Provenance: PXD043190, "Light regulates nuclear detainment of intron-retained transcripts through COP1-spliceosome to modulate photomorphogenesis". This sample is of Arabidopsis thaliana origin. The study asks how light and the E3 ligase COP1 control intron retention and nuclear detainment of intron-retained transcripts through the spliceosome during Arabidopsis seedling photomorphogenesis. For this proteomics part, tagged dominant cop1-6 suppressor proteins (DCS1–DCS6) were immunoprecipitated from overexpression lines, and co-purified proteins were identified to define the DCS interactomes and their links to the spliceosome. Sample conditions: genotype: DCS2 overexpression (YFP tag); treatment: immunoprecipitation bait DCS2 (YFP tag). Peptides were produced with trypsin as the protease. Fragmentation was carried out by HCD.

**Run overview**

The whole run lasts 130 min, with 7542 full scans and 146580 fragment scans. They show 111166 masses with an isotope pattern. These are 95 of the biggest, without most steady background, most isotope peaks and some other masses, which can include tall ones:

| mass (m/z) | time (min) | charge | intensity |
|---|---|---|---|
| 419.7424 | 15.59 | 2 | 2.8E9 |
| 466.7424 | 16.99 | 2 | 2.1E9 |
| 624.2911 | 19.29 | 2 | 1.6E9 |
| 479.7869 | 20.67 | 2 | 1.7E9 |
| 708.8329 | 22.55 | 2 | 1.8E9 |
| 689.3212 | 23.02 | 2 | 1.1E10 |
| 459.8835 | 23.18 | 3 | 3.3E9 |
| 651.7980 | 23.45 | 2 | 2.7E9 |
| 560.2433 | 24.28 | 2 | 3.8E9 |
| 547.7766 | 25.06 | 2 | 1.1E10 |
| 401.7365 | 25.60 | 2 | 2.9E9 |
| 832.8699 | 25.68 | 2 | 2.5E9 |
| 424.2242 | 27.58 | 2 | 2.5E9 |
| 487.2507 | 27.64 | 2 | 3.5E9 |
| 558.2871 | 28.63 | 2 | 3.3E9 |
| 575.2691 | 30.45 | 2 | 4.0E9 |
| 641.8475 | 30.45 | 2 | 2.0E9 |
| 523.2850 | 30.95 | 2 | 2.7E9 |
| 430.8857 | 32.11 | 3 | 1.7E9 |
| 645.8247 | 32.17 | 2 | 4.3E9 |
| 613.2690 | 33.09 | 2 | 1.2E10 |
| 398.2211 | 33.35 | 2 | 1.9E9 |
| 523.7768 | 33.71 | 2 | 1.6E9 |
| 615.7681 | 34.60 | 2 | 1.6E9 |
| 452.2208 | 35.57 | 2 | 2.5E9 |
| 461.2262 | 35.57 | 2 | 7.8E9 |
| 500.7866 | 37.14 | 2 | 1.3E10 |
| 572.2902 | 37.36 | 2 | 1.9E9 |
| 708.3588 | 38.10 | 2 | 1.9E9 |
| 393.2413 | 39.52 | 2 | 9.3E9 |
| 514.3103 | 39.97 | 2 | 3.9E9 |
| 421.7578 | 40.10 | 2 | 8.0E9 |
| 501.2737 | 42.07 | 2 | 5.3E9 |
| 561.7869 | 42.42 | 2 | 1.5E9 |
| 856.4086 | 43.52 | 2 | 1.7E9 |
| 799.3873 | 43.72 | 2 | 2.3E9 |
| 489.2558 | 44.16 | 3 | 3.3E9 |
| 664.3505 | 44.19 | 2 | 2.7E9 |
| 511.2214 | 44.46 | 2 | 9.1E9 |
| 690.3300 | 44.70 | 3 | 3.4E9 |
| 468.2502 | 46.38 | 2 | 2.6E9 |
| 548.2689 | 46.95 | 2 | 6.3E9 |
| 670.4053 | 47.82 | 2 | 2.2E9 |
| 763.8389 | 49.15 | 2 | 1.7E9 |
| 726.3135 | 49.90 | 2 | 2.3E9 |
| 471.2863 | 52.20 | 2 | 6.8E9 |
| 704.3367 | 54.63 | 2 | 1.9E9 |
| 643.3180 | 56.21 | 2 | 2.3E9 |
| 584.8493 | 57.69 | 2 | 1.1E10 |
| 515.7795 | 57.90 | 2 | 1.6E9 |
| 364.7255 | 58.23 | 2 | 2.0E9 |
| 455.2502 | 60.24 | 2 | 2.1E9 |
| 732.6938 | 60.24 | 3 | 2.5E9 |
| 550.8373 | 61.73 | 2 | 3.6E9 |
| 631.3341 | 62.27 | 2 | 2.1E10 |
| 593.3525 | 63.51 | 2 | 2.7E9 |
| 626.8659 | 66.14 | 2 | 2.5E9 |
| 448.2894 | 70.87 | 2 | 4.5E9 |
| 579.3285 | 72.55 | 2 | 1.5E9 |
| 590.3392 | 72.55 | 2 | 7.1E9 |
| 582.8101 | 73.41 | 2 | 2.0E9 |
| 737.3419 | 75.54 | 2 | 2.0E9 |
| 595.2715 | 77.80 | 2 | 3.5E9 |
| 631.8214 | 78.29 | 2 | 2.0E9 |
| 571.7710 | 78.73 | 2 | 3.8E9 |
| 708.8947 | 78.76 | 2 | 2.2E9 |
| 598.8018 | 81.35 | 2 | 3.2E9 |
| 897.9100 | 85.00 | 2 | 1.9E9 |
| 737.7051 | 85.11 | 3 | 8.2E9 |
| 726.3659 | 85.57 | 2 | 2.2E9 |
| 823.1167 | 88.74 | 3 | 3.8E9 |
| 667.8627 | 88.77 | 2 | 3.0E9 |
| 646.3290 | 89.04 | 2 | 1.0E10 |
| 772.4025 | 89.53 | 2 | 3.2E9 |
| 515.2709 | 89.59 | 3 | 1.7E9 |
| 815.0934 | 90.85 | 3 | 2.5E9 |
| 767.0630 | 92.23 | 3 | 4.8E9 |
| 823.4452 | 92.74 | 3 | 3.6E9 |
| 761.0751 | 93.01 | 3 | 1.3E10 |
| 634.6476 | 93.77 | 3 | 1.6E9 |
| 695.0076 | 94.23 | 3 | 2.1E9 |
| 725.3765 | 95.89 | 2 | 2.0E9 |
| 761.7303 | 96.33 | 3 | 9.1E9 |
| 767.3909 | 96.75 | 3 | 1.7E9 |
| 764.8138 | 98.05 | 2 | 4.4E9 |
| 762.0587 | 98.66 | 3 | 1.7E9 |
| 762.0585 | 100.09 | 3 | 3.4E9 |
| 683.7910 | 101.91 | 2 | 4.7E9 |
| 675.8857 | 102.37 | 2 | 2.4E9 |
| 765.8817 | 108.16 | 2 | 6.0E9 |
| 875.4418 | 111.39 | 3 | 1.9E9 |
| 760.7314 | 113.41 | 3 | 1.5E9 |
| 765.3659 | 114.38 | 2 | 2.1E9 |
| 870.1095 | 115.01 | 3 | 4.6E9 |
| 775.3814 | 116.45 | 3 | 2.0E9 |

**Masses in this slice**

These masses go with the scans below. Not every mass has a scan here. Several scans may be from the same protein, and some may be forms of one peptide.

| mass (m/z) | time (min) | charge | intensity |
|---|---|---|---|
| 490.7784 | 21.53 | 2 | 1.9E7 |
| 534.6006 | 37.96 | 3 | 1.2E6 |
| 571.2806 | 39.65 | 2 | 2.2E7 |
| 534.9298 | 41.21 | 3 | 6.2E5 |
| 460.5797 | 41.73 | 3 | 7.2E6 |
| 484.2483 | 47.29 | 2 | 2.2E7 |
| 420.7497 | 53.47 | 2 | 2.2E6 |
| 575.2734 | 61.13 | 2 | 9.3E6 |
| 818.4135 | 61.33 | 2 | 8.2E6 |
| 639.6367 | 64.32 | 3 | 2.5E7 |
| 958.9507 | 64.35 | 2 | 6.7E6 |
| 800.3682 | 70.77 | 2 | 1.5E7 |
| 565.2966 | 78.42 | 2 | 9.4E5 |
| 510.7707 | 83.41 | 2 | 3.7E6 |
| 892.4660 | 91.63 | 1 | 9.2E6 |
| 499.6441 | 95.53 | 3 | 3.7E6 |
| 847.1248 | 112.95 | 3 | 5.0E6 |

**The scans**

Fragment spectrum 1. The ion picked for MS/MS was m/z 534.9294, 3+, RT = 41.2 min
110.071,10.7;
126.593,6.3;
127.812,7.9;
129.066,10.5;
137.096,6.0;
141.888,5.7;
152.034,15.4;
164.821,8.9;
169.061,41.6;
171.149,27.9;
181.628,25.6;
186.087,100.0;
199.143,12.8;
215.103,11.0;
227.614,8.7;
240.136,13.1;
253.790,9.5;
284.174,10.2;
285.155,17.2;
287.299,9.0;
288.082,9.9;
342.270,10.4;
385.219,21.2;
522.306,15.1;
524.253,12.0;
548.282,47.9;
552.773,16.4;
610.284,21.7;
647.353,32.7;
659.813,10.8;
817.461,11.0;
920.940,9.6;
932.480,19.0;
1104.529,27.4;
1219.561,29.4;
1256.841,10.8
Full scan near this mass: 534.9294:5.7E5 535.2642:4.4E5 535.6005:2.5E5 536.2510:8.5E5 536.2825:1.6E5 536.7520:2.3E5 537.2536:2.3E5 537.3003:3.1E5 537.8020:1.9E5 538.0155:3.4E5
Labelled peaks: y2 284.174, y3 385.219, y4 548.282, y5 647.353, y7 817.461, y8 932.480, y9^2 524.253, y10 1104.529, y10^2 552.773, y11 1219.561, y11^2 610.284, y12^2 659.813, b2 186.087, b3 285.155, b2-NH3 169.061, internal VV-CO 171.149, internal VV 199.143, internal VD 215.103, internal DGD 288.082, imm H 110.071
Possible sequences:
#1 GQVVDGDN(deam)GIVYTHK (confidence 0.98)
Protein: Delta-1-pyrroline-5-carboxylate synthase B (P5CSB, P54888)

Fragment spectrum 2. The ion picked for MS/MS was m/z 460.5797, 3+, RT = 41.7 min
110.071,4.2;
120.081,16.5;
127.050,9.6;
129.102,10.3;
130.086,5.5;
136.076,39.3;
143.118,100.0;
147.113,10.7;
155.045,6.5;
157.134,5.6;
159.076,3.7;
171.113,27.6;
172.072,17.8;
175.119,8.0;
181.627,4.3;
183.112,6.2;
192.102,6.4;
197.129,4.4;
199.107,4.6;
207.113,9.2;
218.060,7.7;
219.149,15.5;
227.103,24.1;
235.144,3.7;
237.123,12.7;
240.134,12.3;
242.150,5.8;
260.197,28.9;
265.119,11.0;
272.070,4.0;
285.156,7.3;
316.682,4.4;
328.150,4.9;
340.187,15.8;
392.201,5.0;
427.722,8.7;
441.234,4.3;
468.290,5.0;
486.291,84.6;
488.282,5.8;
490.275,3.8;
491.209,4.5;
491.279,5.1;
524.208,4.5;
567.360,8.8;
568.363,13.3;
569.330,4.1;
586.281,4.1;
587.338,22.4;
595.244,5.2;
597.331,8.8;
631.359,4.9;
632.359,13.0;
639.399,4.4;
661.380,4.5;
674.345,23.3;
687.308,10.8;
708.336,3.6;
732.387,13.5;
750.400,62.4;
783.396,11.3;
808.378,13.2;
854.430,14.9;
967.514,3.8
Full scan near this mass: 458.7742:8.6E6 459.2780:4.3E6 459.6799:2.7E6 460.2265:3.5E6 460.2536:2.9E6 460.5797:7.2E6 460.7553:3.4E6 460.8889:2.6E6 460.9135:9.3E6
Labelled peaks: y1 147.113, y2 260.197, y4 468.290, y7^2 392.201, y8 854.430, y8^2 427.722, y9 967.514, b2 172.072, b3 285.156, b6 597.331, b8 783.396, y1-H2O 129.102, y1-NH3 130.086, b2-NH3 155.045, imm H 110.071
Possible sequences:
#1 GNLQLAGEEHALK (confidence 0.99)
Protein: Nuclear transport factor 2B (NTF2B, Q9C7F5)

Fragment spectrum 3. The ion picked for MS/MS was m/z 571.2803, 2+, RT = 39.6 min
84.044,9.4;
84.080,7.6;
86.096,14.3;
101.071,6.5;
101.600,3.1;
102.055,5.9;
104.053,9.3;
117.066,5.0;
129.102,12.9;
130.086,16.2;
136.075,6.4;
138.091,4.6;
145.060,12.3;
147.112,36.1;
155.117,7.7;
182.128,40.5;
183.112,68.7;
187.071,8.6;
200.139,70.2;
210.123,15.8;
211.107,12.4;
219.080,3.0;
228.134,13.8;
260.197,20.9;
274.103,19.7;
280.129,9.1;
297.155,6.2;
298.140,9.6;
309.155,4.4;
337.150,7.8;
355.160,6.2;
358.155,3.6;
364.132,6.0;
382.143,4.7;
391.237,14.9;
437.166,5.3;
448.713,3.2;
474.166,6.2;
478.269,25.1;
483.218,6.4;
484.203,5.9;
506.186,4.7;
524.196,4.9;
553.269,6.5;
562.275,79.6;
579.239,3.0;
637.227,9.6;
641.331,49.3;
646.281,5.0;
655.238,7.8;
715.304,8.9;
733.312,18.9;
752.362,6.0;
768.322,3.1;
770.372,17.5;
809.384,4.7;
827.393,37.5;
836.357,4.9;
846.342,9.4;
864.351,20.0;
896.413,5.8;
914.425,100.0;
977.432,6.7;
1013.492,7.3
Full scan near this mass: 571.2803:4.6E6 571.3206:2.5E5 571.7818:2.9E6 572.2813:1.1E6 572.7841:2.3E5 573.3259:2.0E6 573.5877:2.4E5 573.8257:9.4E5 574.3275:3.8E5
Labelled peaks: y1 147.112, y2 260.197, y3 391.237, y4 478.269, y5 641.331, y6 770.372, y7 827.393, y8 914.425, y9 1013.492, b2 228.134, y1-H2O 129.102, y1-NH3 130.086, y6-H2O 752.362, y7-H2O 809.384, y8-H2O 896.413, y8-H2O^2 448.713, b2-H2O 210.123, b2-NH3 211.107, b3-H2O 297.155, b3-NH3 298.140, b4-NH3 355.160, b5-H2O 483.218, b5-NH3 484.203, b6-H2O 646.281, b7-H2O 733.312, b8-H2O 864.351, b9-H2O 977.432, a1 101.071, a2 200.139, parent-H2O^2 562.275, internal SG-CO 117.066, internal SG 145.060, internal GE 187.071, internal SM 219.080, internal SGE 274.103, internal YSM-H2O 364.132, internal YSM 382.143, internal SGEY 437.166, imm E-H2O 84.044, imm K-NH3 84.080, imm L/I 86.096, imm E 102.055, imm M 104.053, imm Y 136.075
Possible sequences:
#1 QVSGEYSMIK (confidence 0.99)
Protein: Delta-aminolevulinic acid dehydratase 1, chloroplastic (HEMB1, Q9SFH9) (or a close relative)

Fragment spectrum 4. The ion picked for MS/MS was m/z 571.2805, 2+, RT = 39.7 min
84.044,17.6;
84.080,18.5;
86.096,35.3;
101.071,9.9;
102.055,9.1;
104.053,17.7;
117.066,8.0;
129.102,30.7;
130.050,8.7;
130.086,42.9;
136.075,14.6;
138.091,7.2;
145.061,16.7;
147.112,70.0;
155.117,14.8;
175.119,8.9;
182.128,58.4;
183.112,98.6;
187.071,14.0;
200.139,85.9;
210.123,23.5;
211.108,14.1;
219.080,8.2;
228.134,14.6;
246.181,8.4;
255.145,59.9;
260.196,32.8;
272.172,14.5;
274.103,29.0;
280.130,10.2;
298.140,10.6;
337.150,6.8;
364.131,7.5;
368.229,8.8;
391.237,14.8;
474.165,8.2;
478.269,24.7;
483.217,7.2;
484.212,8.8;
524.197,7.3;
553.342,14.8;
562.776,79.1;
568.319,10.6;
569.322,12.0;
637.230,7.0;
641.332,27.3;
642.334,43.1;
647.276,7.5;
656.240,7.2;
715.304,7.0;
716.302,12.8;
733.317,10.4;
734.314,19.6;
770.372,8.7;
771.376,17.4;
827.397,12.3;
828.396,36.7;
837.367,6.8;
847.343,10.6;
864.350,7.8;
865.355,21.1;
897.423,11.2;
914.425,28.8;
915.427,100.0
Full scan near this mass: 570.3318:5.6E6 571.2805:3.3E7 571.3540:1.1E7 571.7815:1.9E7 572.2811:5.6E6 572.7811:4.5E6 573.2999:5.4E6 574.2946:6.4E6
Same precursor as scan 3 and at about the same time. The peaks in common include scan 3's y1, y2, y3, y4, y5, y6, y7 and y8.
Labelled peaks: y1 147.112, y2 260.196, y3 391.237, y4 478.269, y5 641.332, y6 770.372, y7 827.397, y8 914.425, b2 228.134, y1-H2O 129.102, y1-NH3 130.086, b2-H2O 210.123, b2-NH3 211.108, b3-NH3 298.140, b5-H2O 483.217, b7-H2O 733.317, b8-H2O 864.350, a1 101.071, a2 200.139, internal SG-CO 117.066, internal SG 145.061, internal GE 187.071, internal SM 219.080, internal SGE 274.103, imm E-H2O 84.044, imm K-NH3 84.080, imm L/I 86.096, imm E 102.055, imm M 104.053, imm Y 136.075
Possible sequences:
#1 QVSGEYSMIK (confidence 0.99)
Protein: Delta-aminolevulinic acid dehydratase 1, chloroplastic (HEMB1, Q9SFH9) (or a close relative)

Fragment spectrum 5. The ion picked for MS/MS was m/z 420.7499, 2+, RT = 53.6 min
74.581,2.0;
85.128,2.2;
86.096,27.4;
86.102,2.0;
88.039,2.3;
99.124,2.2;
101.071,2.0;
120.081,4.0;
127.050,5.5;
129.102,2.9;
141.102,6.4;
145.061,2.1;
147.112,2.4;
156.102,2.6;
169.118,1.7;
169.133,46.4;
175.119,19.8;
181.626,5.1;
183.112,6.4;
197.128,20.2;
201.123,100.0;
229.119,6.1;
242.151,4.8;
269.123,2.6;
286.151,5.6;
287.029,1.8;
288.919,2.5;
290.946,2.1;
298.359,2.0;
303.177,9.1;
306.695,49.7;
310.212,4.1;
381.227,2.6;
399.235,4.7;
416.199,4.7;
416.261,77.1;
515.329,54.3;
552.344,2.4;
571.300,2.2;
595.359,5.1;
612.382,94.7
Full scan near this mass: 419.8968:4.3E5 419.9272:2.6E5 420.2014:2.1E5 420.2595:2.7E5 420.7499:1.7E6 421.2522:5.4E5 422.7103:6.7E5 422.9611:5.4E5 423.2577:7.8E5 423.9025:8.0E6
Labelled peaks: y1 175.119, y2 303.177, y3 416.261, y4 515.329, y5 612.382, y5^2 306.695, b2 229.119, y2-NH3 286.151, y3-NH3 399.235, y5-NH3 595.359, a1 88.039, a2 201.123, internal PV-CO 169.133, internal PV 197.128, internal LQ 242.151, internal LPV 310.212, imm L/I 86.096, imm Q 101.071
Possible sequences:
#1 DLPVLQR (confidence 0.95)
Protein: Delta-1-pyrroline-5-carboxylate synthase B (P5CSB, P54888)

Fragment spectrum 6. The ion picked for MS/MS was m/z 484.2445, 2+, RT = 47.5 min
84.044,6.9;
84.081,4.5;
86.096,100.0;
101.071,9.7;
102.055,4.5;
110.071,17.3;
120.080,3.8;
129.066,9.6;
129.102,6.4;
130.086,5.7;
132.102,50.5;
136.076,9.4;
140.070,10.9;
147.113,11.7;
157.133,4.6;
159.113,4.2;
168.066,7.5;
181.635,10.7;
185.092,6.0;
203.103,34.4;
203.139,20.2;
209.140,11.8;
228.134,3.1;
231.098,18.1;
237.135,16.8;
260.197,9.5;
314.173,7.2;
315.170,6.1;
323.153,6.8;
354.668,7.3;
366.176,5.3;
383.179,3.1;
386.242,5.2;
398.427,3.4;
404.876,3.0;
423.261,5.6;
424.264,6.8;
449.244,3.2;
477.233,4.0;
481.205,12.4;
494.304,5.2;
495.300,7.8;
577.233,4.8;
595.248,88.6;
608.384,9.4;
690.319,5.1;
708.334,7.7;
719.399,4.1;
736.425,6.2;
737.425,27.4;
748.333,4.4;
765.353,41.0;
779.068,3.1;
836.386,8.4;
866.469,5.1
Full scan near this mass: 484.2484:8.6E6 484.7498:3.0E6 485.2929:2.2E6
Labelled peaks: y1 132.102, y2 203.139, b2 237.135, b3 366.176, b4 481.205, b5 595.248, b6 708.334, b6^2 354.668, b7 765.353, b7^2 383.179, b8 836.386, b5-H2O 577.233, b6-H2O 690.319, b7-NH3 748.333, a2 209.140, internal GA-CO 101.071, internal GA 129.066, internal NL 228.134, imm E-H2O 84.044, imm L/I 86.096, imm E 102.055, imm H 110.071
Possible sequences:
#1 HVEDNLGAL (confidence 0.99)
Protein: Pyridoxal reductase, chloroplastic (PLR1, Q56Y42)

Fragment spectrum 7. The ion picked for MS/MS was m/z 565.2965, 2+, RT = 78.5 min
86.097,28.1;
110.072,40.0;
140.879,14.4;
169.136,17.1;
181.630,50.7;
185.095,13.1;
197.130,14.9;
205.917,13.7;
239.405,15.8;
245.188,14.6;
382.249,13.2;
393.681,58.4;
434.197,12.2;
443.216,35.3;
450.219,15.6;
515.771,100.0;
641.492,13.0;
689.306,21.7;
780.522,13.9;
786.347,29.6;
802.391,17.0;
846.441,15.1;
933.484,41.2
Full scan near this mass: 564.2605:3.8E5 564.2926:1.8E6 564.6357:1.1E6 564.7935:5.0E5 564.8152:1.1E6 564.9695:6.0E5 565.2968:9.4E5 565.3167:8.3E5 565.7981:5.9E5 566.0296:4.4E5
Labelled peaks: y2 245.188, y3 382.249, y7 846.441, y8 933.484, y9^2 515.771, b2 197.130, b8^2 443.216, a2 169.136, internal PS 185.095, imm L/I 86.097, imm H 110.072
Possible sequences:
#1 VPSESTFHIL (confidence 0.99)
Protein: Pentatricopeptide repeat-containing protein At2g15820, chloroplastic (OTP51, Q9XIL5)

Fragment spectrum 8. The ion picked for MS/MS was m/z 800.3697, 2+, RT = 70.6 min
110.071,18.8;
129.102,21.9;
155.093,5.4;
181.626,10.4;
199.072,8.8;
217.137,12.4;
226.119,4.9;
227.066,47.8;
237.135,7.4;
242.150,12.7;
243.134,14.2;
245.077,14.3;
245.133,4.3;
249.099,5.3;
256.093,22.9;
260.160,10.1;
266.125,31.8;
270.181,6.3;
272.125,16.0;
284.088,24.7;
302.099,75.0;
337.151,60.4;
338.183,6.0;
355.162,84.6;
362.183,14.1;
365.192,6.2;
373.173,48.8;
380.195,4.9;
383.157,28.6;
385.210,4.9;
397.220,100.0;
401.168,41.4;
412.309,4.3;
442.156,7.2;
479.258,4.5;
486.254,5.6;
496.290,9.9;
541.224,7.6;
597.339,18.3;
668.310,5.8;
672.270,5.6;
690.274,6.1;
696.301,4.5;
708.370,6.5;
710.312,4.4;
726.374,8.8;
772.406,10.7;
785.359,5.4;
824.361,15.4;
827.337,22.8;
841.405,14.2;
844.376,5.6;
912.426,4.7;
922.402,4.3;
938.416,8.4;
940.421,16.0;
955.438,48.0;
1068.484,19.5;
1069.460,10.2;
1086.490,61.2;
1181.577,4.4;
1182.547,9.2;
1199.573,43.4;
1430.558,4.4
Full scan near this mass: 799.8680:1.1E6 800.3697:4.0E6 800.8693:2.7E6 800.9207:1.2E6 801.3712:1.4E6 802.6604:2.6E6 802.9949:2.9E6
Labelled peaks: y2 260.160, y3 397.220, y4 496.290, y5 597.339, y6 726.374, y7 841.405, y8 955.438, y9 1086.490, y10 1199.573, b2 245.077, b3 302.099, b4 401.168, y2-H2O 242.150, y2-NH3 243.134, y3-NH3 380.195, y4-NH3 479.258, y6-H2O 708.370, y8-NH3 938.416, y9-H2O 1068.484, y9-NH3 1069.460, y10-NH3 1182.547, b2-H2O 227.066, b3-H2O 284.088, b4-H2O 383.157, a4 373.173, internal IM-CO 217.137, internal VH 237.135, internal IM 245.133, internal HQ 266.125, internal GVI 270.181, internal DGV 272.125, internal TVH 338.183, internal VHQ 365.192, internal DGVI 385.210, imm H 110.071
Possible sequences:
#1 EDGVIMNDETVHQL (confidence 0.99)
Protein: Delta-aminolevulinic acid dehydratase 1, chloroplastic (HEMB1, Q9SFH9)

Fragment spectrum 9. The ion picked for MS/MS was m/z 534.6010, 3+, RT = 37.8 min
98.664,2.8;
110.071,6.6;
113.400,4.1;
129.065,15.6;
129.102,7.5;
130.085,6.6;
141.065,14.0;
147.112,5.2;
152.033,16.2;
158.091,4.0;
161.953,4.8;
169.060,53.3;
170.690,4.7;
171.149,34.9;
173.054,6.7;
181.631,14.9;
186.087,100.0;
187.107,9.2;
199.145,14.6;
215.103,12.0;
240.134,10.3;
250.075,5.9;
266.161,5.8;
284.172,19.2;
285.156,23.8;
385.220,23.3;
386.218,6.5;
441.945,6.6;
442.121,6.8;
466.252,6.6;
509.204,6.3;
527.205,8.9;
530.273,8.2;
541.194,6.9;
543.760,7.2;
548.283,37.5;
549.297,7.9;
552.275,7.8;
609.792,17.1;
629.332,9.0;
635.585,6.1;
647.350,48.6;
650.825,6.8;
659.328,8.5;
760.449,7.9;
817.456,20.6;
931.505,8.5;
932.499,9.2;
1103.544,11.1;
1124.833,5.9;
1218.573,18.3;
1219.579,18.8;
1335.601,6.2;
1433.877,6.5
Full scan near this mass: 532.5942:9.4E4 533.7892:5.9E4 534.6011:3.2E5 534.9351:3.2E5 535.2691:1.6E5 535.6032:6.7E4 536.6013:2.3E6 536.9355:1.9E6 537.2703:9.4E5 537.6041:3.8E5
Against scan 1, the neutral mass is about 0.99 Da lighter. Recurring here: scan 1's b2, b3, y2, y3, y4, y5 and y7. Moved by the same mass, divided by the ion's charge: scan 1's y8 to 931.505, y10 to 1103.544, y10^2 to 552.275, y11 to 1218.573, y11^2 to 609.792.
Labelled peaks: y1 147.112, y2 284.172, y3 385.220, y4 548.283, y5 647.350, y7 817.456, y8 931.505, y8^2 466.252, y10 1103.544, y10^2 552.275, y11 1218.573, y11^2 609.792, y12^2 659.328, b2 186.087, b3 285.156, y1-H2O 129.102, y1-NH3 130.085, y2-H2O 266.161, y4-H2O 530.273, y5-H2O 629.332, y10-NH3^2 543.760, b2-NH3 169.060, a2 158.091, internal VV-CO 171.149, internal DG 173.054, internal VD-CO 187.107, internal VV 199.145, internal VD 215.103, imm H 110.071, y11 M+1 1219.579
Possible sequences:
#1 GQVVDGDNGIVYTHK (confidence 0.99)
Protein: Delta-1-pyrroline-5-carboxylate synthase B (P5CSB, P54888)

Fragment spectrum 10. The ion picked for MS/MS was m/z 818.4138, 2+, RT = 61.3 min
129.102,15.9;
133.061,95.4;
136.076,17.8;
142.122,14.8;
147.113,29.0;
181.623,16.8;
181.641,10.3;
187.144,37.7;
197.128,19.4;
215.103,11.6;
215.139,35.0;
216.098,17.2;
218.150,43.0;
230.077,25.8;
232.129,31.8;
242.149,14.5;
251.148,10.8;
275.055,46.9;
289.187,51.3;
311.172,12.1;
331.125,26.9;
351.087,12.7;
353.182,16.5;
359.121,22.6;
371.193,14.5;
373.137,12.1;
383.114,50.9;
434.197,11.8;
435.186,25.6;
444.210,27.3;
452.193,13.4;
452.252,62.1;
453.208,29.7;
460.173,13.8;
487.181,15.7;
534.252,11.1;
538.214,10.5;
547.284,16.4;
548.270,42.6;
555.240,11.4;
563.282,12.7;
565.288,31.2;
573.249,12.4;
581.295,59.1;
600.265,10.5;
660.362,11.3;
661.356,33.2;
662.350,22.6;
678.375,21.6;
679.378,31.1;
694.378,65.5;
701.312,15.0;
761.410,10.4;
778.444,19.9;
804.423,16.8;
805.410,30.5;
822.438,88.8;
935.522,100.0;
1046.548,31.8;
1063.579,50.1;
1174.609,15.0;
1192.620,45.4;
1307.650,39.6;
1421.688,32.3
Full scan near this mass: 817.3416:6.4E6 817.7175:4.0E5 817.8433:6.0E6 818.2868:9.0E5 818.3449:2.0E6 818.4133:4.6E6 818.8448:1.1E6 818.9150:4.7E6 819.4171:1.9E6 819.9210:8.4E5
Labelled peaks: y1 147.113, y2 218.150, y3 289.187, y4 452.252, y5 581.295, y6 694.378, y7 822.438, y8 935.522, y9 1063.579, y10 1192.620, y11 1307.650, y12 1421.688, b2 215.139, b4 444.210, b5 573.249, b6 701.312, y1-H2O 129.102, y5-H2O 563.282, y7-H2O 804.423, y7-NH3 805.410, y9-NH3 1046.548, y10-H2O 1174.609, b2-H2O 197.128, b3-H2O 311.172, b5-H2O 555.240, a2 187.144, internal TN 216.098, internal ND 230.077, internal QL 242.149, internal TND 331.125, internal EQL-H2O 353.182, internal NDE 359.121, internal EQL 371.193, internal DEQ 373.137, internal EYAA 435.186, internal NDEQ 487.181, imm Y 136.076
Possible sequences:
#1 LTNDEQLQLEYAAK (confidence 0.99)
Protein: Pyridoxal reductase, chloroplastic (PLR1, Q56Y42)

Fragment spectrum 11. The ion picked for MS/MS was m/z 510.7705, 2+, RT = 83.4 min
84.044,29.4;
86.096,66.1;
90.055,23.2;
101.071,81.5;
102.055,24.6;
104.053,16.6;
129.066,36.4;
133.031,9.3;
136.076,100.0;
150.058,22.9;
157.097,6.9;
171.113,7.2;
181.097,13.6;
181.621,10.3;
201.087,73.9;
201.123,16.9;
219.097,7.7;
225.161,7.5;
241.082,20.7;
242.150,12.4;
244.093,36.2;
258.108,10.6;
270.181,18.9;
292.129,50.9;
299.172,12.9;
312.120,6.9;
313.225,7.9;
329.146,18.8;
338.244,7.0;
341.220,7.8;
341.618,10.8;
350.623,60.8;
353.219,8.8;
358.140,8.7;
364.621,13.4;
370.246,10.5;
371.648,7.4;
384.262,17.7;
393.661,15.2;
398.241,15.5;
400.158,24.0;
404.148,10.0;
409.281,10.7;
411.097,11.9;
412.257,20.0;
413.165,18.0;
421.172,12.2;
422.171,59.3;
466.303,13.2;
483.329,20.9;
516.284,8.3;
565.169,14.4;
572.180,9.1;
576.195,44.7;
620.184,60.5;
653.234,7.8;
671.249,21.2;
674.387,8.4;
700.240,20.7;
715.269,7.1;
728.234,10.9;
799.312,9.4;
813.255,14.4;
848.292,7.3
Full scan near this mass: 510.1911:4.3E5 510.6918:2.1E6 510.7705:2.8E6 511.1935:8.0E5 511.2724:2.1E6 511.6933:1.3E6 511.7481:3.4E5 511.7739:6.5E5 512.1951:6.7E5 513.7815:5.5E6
Labelled peaks: y1 90.055, y2 219.097, b2 157.097, b3 270.181, b4 341.220, b5 398.241, b7 674.387, y2-H2O 201.087, y3-H2O 329.146, a4 313.225, a5 370.246, internal GLA 242.150, internal GLAG 299.172, internal YQE 421.172, imm E-H2O 84.044, imm L/I 86.096, imm Q 101.071, imm E 102.055, imm Y 136.076
Possible sequences:
#1 VGLAGLYQEA (confidence 0.99)
Protein: Nuclear transport factor 2B (NTF2B, Q9C7F5)

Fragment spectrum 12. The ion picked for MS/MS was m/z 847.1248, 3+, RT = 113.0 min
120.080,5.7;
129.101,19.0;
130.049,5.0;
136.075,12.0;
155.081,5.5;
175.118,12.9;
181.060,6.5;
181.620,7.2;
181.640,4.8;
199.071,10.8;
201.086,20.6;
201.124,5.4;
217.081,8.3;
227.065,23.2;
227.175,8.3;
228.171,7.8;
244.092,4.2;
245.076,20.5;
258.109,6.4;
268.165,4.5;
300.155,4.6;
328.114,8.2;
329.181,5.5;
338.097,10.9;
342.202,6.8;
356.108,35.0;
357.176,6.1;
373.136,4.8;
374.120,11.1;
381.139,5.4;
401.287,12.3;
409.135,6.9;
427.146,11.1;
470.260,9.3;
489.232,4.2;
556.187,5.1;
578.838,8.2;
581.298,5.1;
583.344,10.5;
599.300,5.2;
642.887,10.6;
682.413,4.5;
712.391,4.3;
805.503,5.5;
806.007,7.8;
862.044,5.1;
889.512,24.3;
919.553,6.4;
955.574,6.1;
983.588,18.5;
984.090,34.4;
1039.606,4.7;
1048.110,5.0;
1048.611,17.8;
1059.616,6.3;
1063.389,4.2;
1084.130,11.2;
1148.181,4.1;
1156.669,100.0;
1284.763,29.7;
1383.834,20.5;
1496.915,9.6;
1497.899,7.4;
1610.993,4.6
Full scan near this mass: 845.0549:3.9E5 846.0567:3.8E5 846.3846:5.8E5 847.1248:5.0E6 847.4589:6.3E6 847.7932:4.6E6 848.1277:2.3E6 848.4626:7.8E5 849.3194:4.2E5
Labelled peaks: y1 175.118, y3 401.287, y7 889.512, y9 1059.616, y10 1156.669, y10^2 578.838, y11 1284.763, y11^2 642.887, y12 1383.834, y13 1496.915, y14^2 805.503, y15^2 862.044, y16^2 919.553, y18^2 983.588, y19^2 1048.110, b2 245.076, b3 374.120, b2-H2O 227.065, b3-H2O 356.108, b4-H2O 427.146, b5-H2O 556.187, a2 217.081, internal PG 155.081, internal EA 201.086, internal IL 227.175, internal VK 228.171, internal GAD 244.092, internal AEG 258.109, internal PGL 268.165, internal ADI 300.155, internal DIL 342.202, internal GADI 357.176, internal EGAD 373.136, internal PYLD 489.232, imm Y 136.075, y14^2 M+1 806.007, y18^2 M+1 984.090
Possible sequences:
#1 EDEAEGADILLVKPGLPYLDIIR (confidence 0.99)
Protein: Delta-aminolevulinic acid dehydratase 1, chloroplastic (HEMB1, Q9SFH9)

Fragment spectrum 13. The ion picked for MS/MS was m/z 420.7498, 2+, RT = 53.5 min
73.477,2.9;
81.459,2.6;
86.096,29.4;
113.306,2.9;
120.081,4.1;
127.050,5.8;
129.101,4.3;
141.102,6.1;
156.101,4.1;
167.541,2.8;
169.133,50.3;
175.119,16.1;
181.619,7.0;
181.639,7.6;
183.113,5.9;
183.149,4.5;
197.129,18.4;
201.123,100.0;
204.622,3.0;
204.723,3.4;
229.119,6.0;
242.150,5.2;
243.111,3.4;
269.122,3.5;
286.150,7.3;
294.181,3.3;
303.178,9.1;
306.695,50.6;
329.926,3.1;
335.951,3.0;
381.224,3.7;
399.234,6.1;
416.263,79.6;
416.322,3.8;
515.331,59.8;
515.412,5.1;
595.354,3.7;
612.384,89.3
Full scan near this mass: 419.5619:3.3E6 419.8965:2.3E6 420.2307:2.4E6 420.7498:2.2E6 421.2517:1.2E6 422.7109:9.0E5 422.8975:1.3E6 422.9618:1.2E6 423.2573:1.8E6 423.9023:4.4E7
Same precursor as scan 5 and at about the same time. Shared peaks include that scan's b2, y1, y2, y3, y4, y5 and y5^2.
Labelled peaks: y1 175.119, y2 303.178, y3 416.263, y4 515.331, y5 612.384, y5^2 306.695, b2 229.119, y2-NH3 286.150, y3-NH3 399.234, y5-NH3 595.354, a2 201.123, internal PV-CO 169.133, internal PV 197.129, internal LQ 242.150, imm L/I 86.096
Possible sequences:
#1 DLPVLQR (confidence 0.98)
Protein: Delta-1-pyrroline-5-carboxylate synthase B (P5CSB, P54888)

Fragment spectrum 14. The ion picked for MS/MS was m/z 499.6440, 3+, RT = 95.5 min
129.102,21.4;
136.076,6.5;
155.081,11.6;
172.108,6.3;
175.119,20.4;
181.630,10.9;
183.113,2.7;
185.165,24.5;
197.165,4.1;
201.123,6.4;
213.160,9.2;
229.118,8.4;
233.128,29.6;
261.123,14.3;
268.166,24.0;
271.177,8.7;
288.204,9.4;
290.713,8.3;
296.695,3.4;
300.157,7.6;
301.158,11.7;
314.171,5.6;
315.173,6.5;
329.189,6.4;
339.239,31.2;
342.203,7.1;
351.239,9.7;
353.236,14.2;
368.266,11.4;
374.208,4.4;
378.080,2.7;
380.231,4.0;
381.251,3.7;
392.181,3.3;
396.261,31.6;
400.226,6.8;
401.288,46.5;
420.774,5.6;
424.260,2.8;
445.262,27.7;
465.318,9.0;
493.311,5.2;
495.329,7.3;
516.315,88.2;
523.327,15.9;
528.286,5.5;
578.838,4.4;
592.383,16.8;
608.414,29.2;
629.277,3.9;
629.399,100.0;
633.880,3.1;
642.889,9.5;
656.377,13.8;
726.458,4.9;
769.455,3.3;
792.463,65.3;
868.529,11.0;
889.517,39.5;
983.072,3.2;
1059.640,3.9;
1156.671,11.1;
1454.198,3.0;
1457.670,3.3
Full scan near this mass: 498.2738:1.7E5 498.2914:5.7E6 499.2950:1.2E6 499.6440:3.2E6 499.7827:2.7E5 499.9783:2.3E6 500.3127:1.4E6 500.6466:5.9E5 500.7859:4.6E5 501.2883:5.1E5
Relative to scan 12, the neutral mass is about 1042.44 Da lighter. The peaks in common include scan 12's y1, y3, y7, y10, y10^2 and y11^2.
Labelled peaks: y1 175.119, y2 288.204, y3 401.288, y4 516.315, y5 629.399, y6 792.463, y7 889.517, y7^2 445.262, y10 1156.671, y10^2 578.838, y11^2 642.889, b2 213.160, b5 495.329, b6 608.414, b7^2 353.236, b8 868.529, y2-NH3 271.177, y11-H2O^2 633.880, a2 185.165, internal PG 155.081, internal LD-CO 201.123, internal LD 229.118, internal PY-CO 233.128, internal PY 261.123, internal PGL 268.166, internal LDI 342.203, internal LPY 374.208, internal YLD 392.181, internal KPGL 396.261, internal PGLPY 528.286, imm Y 136.076
Possible sequences:
#1 LVKPGLPYLDIIR (confidence 0.99)
Protein: Delta-aminolevulinic acid dehydratase 1, chloroplastic (HEMB1, Q9SFH9)

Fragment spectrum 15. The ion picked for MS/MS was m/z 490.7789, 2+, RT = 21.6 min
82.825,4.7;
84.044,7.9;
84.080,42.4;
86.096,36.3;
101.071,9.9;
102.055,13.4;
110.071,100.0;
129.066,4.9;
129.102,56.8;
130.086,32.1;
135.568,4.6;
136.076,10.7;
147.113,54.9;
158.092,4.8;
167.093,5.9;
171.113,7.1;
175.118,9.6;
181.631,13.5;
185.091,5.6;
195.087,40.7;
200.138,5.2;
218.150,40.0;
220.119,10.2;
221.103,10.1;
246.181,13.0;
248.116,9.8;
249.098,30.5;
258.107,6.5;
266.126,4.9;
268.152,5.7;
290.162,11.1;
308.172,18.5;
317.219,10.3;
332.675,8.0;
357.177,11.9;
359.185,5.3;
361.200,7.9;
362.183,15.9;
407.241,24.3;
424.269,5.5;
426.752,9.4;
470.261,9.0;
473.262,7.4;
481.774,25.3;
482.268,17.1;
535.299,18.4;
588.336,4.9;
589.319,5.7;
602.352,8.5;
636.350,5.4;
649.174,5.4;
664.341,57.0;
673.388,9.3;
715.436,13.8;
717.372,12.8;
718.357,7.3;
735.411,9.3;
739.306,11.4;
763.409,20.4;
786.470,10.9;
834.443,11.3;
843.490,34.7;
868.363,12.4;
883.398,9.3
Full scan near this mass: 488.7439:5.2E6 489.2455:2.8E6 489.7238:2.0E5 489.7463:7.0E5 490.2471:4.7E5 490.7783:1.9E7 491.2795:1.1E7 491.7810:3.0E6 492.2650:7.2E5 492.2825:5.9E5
Labelled peaks: y1 147.113, y2 218.150, y3 317.219, y6 673.388, y7 786.470, y8 843.490, b2 195.087, b3 308.172, b4 407.241, b5 535.299, b5^2 268.152, b6 664.341, b6^2 332.675, b7 763.409, b8 834.443, y1-H2O 129.102, y1-NH3 130.086, y2-H2O 200.138, b3-H2O 290.162, a2 167.093, a6 636.350, a7 735.411, parent-H2O^2 481.774, parent-NH3^2 482.268, internal GL 171.113, internal QE 258.107, internal VQE 357.177, internal LVQE 470.261, imm E-H2O 84.044, imm K-NH3 84.080, imm L/I 86.096, imm Q 101.071, imm E 102.055, imm H 110.071
Possible sequences:
#1 HGLVQEVAK (confidence 0.99)
Protein: Delta-aminolevulinic acid dehydratase 1, chloroplastic (HEMB1, Q9SFH9)

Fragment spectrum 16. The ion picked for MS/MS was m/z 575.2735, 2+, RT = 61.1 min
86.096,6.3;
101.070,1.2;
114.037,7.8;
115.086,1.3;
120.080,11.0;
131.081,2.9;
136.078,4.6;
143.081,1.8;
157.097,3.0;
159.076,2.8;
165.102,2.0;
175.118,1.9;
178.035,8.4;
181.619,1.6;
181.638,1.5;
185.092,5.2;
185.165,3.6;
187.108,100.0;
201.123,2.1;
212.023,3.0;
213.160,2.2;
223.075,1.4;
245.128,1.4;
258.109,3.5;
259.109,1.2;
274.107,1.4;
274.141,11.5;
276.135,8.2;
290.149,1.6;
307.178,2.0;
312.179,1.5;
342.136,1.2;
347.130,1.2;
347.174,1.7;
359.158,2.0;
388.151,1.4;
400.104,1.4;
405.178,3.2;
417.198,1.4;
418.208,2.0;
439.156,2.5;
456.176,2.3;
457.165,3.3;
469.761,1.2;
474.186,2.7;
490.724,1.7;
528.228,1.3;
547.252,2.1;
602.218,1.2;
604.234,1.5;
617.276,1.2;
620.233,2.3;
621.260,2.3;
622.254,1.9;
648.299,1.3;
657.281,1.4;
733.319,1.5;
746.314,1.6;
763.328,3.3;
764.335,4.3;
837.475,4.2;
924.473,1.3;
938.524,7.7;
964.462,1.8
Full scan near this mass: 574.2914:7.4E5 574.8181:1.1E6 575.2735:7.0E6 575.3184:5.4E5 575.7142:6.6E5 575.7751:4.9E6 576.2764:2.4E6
Labelled peaks: y2 187.108, y3 274.141, b2 143.081, b3 290.149, b4 418.208, b5 547.252, b6 648.299, b7 763.328, a2 115.086, internal SP-CO 157.097, internal SP 185.092, internal IS 201.123, internal QE 258.109, internal FQ 276.135, internal AFQ 347.174, internal QET 359.158, internal FQE 405.178, internal TDIS 417.198, internal QETD 474.186, imm L/I 86.096, imm Q 101.070, imm F 120.080
Possible sequences:
#1 AAFQETDISPA (confidence 0.99)
Protein: Delta-aminolevulinic acid dehydratase 1, chloroplastic (HEMB1, Q9SFH9)

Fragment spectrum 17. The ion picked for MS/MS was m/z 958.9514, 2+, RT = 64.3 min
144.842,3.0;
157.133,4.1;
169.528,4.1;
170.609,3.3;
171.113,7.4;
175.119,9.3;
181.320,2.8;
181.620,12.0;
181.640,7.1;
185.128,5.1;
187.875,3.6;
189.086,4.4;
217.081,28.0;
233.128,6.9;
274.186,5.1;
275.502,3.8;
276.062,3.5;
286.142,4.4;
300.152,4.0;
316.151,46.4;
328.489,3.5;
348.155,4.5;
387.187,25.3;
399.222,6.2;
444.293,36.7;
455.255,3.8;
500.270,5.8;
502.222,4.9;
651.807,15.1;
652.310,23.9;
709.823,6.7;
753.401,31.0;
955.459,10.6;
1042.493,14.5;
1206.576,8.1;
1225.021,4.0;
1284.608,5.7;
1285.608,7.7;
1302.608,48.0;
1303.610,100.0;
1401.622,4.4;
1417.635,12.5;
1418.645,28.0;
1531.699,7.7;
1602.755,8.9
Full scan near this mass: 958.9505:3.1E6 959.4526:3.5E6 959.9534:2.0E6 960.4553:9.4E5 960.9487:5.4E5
Labelled peaks: y1 175.119, y2 274.186, y4 444.293, y7 753.401, y9 955.459, y10 1042.493, y12 1302.608, y12^2 651.807, y13 1417.635, b2 217.081, b3 316.151, b4 387.187, b5 500.270, y12-H2O 1284.608, a2 189.086, internal AL-CO 157.133, internal VA 171.113, internal AL 185.128, internal DVA 286.142, internal PYS 348.155, internal DVAL 399.222, y12^2 M+1 652.310, y12-H2O M+1 1285.608
Possible sequences:
#1 TDVALDPYSSDGHDGIVR (confidence 0.99)
Protein: Delta-aminolevulinic acid dehydratase 1, chloroplastic (HEMB1, Q9SFH9)

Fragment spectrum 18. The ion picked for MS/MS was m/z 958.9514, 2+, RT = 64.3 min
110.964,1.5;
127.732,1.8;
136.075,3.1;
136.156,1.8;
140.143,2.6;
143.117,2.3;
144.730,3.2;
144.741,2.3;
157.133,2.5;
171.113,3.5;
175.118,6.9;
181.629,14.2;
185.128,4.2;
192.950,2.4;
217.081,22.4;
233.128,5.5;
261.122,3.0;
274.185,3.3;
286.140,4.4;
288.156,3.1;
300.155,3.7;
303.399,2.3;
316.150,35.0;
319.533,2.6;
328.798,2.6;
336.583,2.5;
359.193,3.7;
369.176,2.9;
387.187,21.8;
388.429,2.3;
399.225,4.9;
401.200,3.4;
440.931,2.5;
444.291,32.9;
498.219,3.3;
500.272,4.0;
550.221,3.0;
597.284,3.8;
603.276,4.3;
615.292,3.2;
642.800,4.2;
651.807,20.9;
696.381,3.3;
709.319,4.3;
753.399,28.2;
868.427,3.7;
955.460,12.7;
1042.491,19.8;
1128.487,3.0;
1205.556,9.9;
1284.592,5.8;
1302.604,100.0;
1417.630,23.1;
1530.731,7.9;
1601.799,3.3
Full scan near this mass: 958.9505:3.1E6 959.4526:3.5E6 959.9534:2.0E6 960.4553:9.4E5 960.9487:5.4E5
Same precursor as scan 17 and at about the same time. Recurring here: that scan's y2, y4, y7, y9, y10, y12, y12^2 and y13.
Labelled peaks: y1 175.118, y2 274.185, y4 444.291, y6 696.381, y7 753.399, y8 868.427, y9 955.460, y10 1042.491, y11 1205.556, y11^2 603.276, y12 1302.604, y12^2 651.807, y13 1417.630, y13^2 709.319, y14 1530.731, b2 217.081, b3 316.150, b4 387.187, b5 500.272, b6 615.292, y12-H2O 1284.592, y12-H2O^2 642.800, b4-H2O 369.176, b6-H2O 597.284, a3 288.156, a4 359.193, internal VA-CO 143.117, internal AL-CO 157.133, internal VA 171.113, internal AL 185.128, internal PY-CO 233.128, internal PY 261.122, internal DVA 286.140, internal ALD 300.155, internal DVAL 399.225, imm Y 136.075
Possible sequences:
#1 TDVALDPYSSDGHDGIVR (confidence 0.99)
Protein: Delta-aminolevulinic acid dehydratase 1, chloroplastic (HEMB1, Q9SFH9)

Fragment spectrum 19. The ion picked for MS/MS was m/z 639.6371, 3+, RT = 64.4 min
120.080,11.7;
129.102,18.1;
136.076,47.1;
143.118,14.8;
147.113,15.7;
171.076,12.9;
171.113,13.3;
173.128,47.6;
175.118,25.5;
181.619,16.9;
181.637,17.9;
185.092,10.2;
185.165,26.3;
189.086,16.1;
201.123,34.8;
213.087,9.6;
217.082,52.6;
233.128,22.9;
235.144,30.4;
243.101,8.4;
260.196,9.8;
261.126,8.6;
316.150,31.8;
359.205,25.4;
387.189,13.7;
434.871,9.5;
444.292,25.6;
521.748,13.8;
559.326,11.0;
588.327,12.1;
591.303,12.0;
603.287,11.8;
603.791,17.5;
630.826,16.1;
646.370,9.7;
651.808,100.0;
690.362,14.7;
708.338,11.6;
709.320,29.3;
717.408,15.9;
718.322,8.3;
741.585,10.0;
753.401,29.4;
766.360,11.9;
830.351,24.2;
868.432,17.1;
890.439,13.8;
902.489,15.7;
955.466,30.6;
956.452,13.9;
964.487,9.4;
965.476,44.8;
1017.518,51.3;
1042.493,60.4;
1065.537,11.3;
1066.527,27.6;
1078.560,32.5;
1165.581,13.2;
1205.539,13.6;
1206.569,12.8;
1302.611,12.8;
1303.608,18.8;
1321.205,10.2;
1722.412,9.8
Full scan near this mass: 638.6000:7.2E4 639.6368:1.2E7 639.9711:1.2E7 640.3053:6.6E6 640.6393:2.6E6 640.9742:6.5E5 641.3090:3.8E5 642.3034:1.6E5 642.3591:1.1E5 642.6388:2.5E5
Same neutral mass as scan 17, in a different charge state and at about the same time. Shared peaks include scan 17's b4, y1, y4, y7, y9, y10, y12 and y12^2.
Labelled peaks: y1 175.118, y4 444.292, y5 559.326, y7 753.401, y8 868.432, y9 955.466, y10 1042.493, y10^2 521.748, y11 1205.539, y11^2 603.287, y12 1302.611, y12^2 651.808, y13^2 709.320, b2 217.082, b3 316.150, b4 387.189, a2 189.086, imm Y 136.076, y11^2 M+1 603.791, y12 M+1 1303.608
Possible sequences:
#1 TDVALDPYSSDGHDGIVR (confidence 0.99)
Protein: Delta-aminolevulinic acid dehydratase 1, chloroplastic (HEMB1, Q9SFH9)

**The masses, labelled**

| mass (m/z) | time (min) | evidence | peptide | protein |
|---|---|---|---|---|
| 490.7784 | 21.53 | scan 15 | HGLVQEVAK | HEMB1 |
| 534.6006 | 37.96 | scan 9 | GQVVDGDNGIVYTHK | P5CSB |
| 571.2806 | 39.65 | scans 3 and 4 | QVSGEYSMIK | HEMB1 (or a close relative) |
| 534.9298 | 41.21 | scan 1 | GQVVDGDN(deam)GIVYTHK | P5CSB |
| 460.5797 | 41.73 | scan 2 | GNLQLAGEEHALK | NTF2B |
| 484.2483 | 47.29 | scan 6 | HVEDNLGAL | PLR1 |
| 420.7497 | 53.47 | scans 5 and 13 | DLPVLQR | P5CSB |
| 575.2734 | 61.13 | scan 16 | AAFQETDISPA | HEMB1 |
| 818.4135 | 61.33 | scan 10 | LTNDEQLQLEYAAK | PLR1 |
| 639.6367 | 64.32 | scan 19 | TDVALDPYSSDGHDGIVR | HEMB1 |
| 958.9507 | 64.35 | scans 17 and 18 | TDVALDPYSSDGHDGIVR | HEMB1 |
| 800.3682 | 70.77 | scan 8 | EDGVIMNDETVHQL | HEMB1 |
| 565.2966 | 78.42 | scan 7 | VPSESTFHIL | OTP51 |
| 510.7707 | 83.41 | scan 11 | VGLAGLYQEA | NTF2B |
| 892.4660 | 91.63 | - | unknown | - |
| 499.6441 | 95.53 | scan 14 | LVKPGLPYLDIIR | HEMB1 |
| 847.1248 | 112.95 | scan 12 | EDEAEGADILLVKPGLPYLDIIR | HEMB1 |

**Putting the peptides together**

- Scans 1, 5, 9 and 13: 2 peptides of Delta-1-pyrroline-5-carboxylate synthase B (P5CSB, P54888). These scans cover residues 697-718 of its 726 residues.
- Scans 2 and 11: 2 peptides of Nuclear transport factor 2B (NTF2B, Q9C7F5). These scans cover residues 26-35 and 87-99 of its 126 residues.
- Scans 3, 4, 8, 12, 14, 15, 16, 17, 18 and 19: 7 peptides of Delta-aminolevulinic acid dehydratase 1, chloroplastic (HEMB1, Q9SFH9). These scans cover residues 119-129, 159-167, 219-250, 339-361 and 375-384 of its 430 residues. 1 of the peptides could also come from a close relative.
- Scans 6 and 10: 2 peptides of Pyridoxal reductase, chloroplastic (PLR1, Q56Y42). These scans cover residues 326-334 and 338-351 of its 365 residues.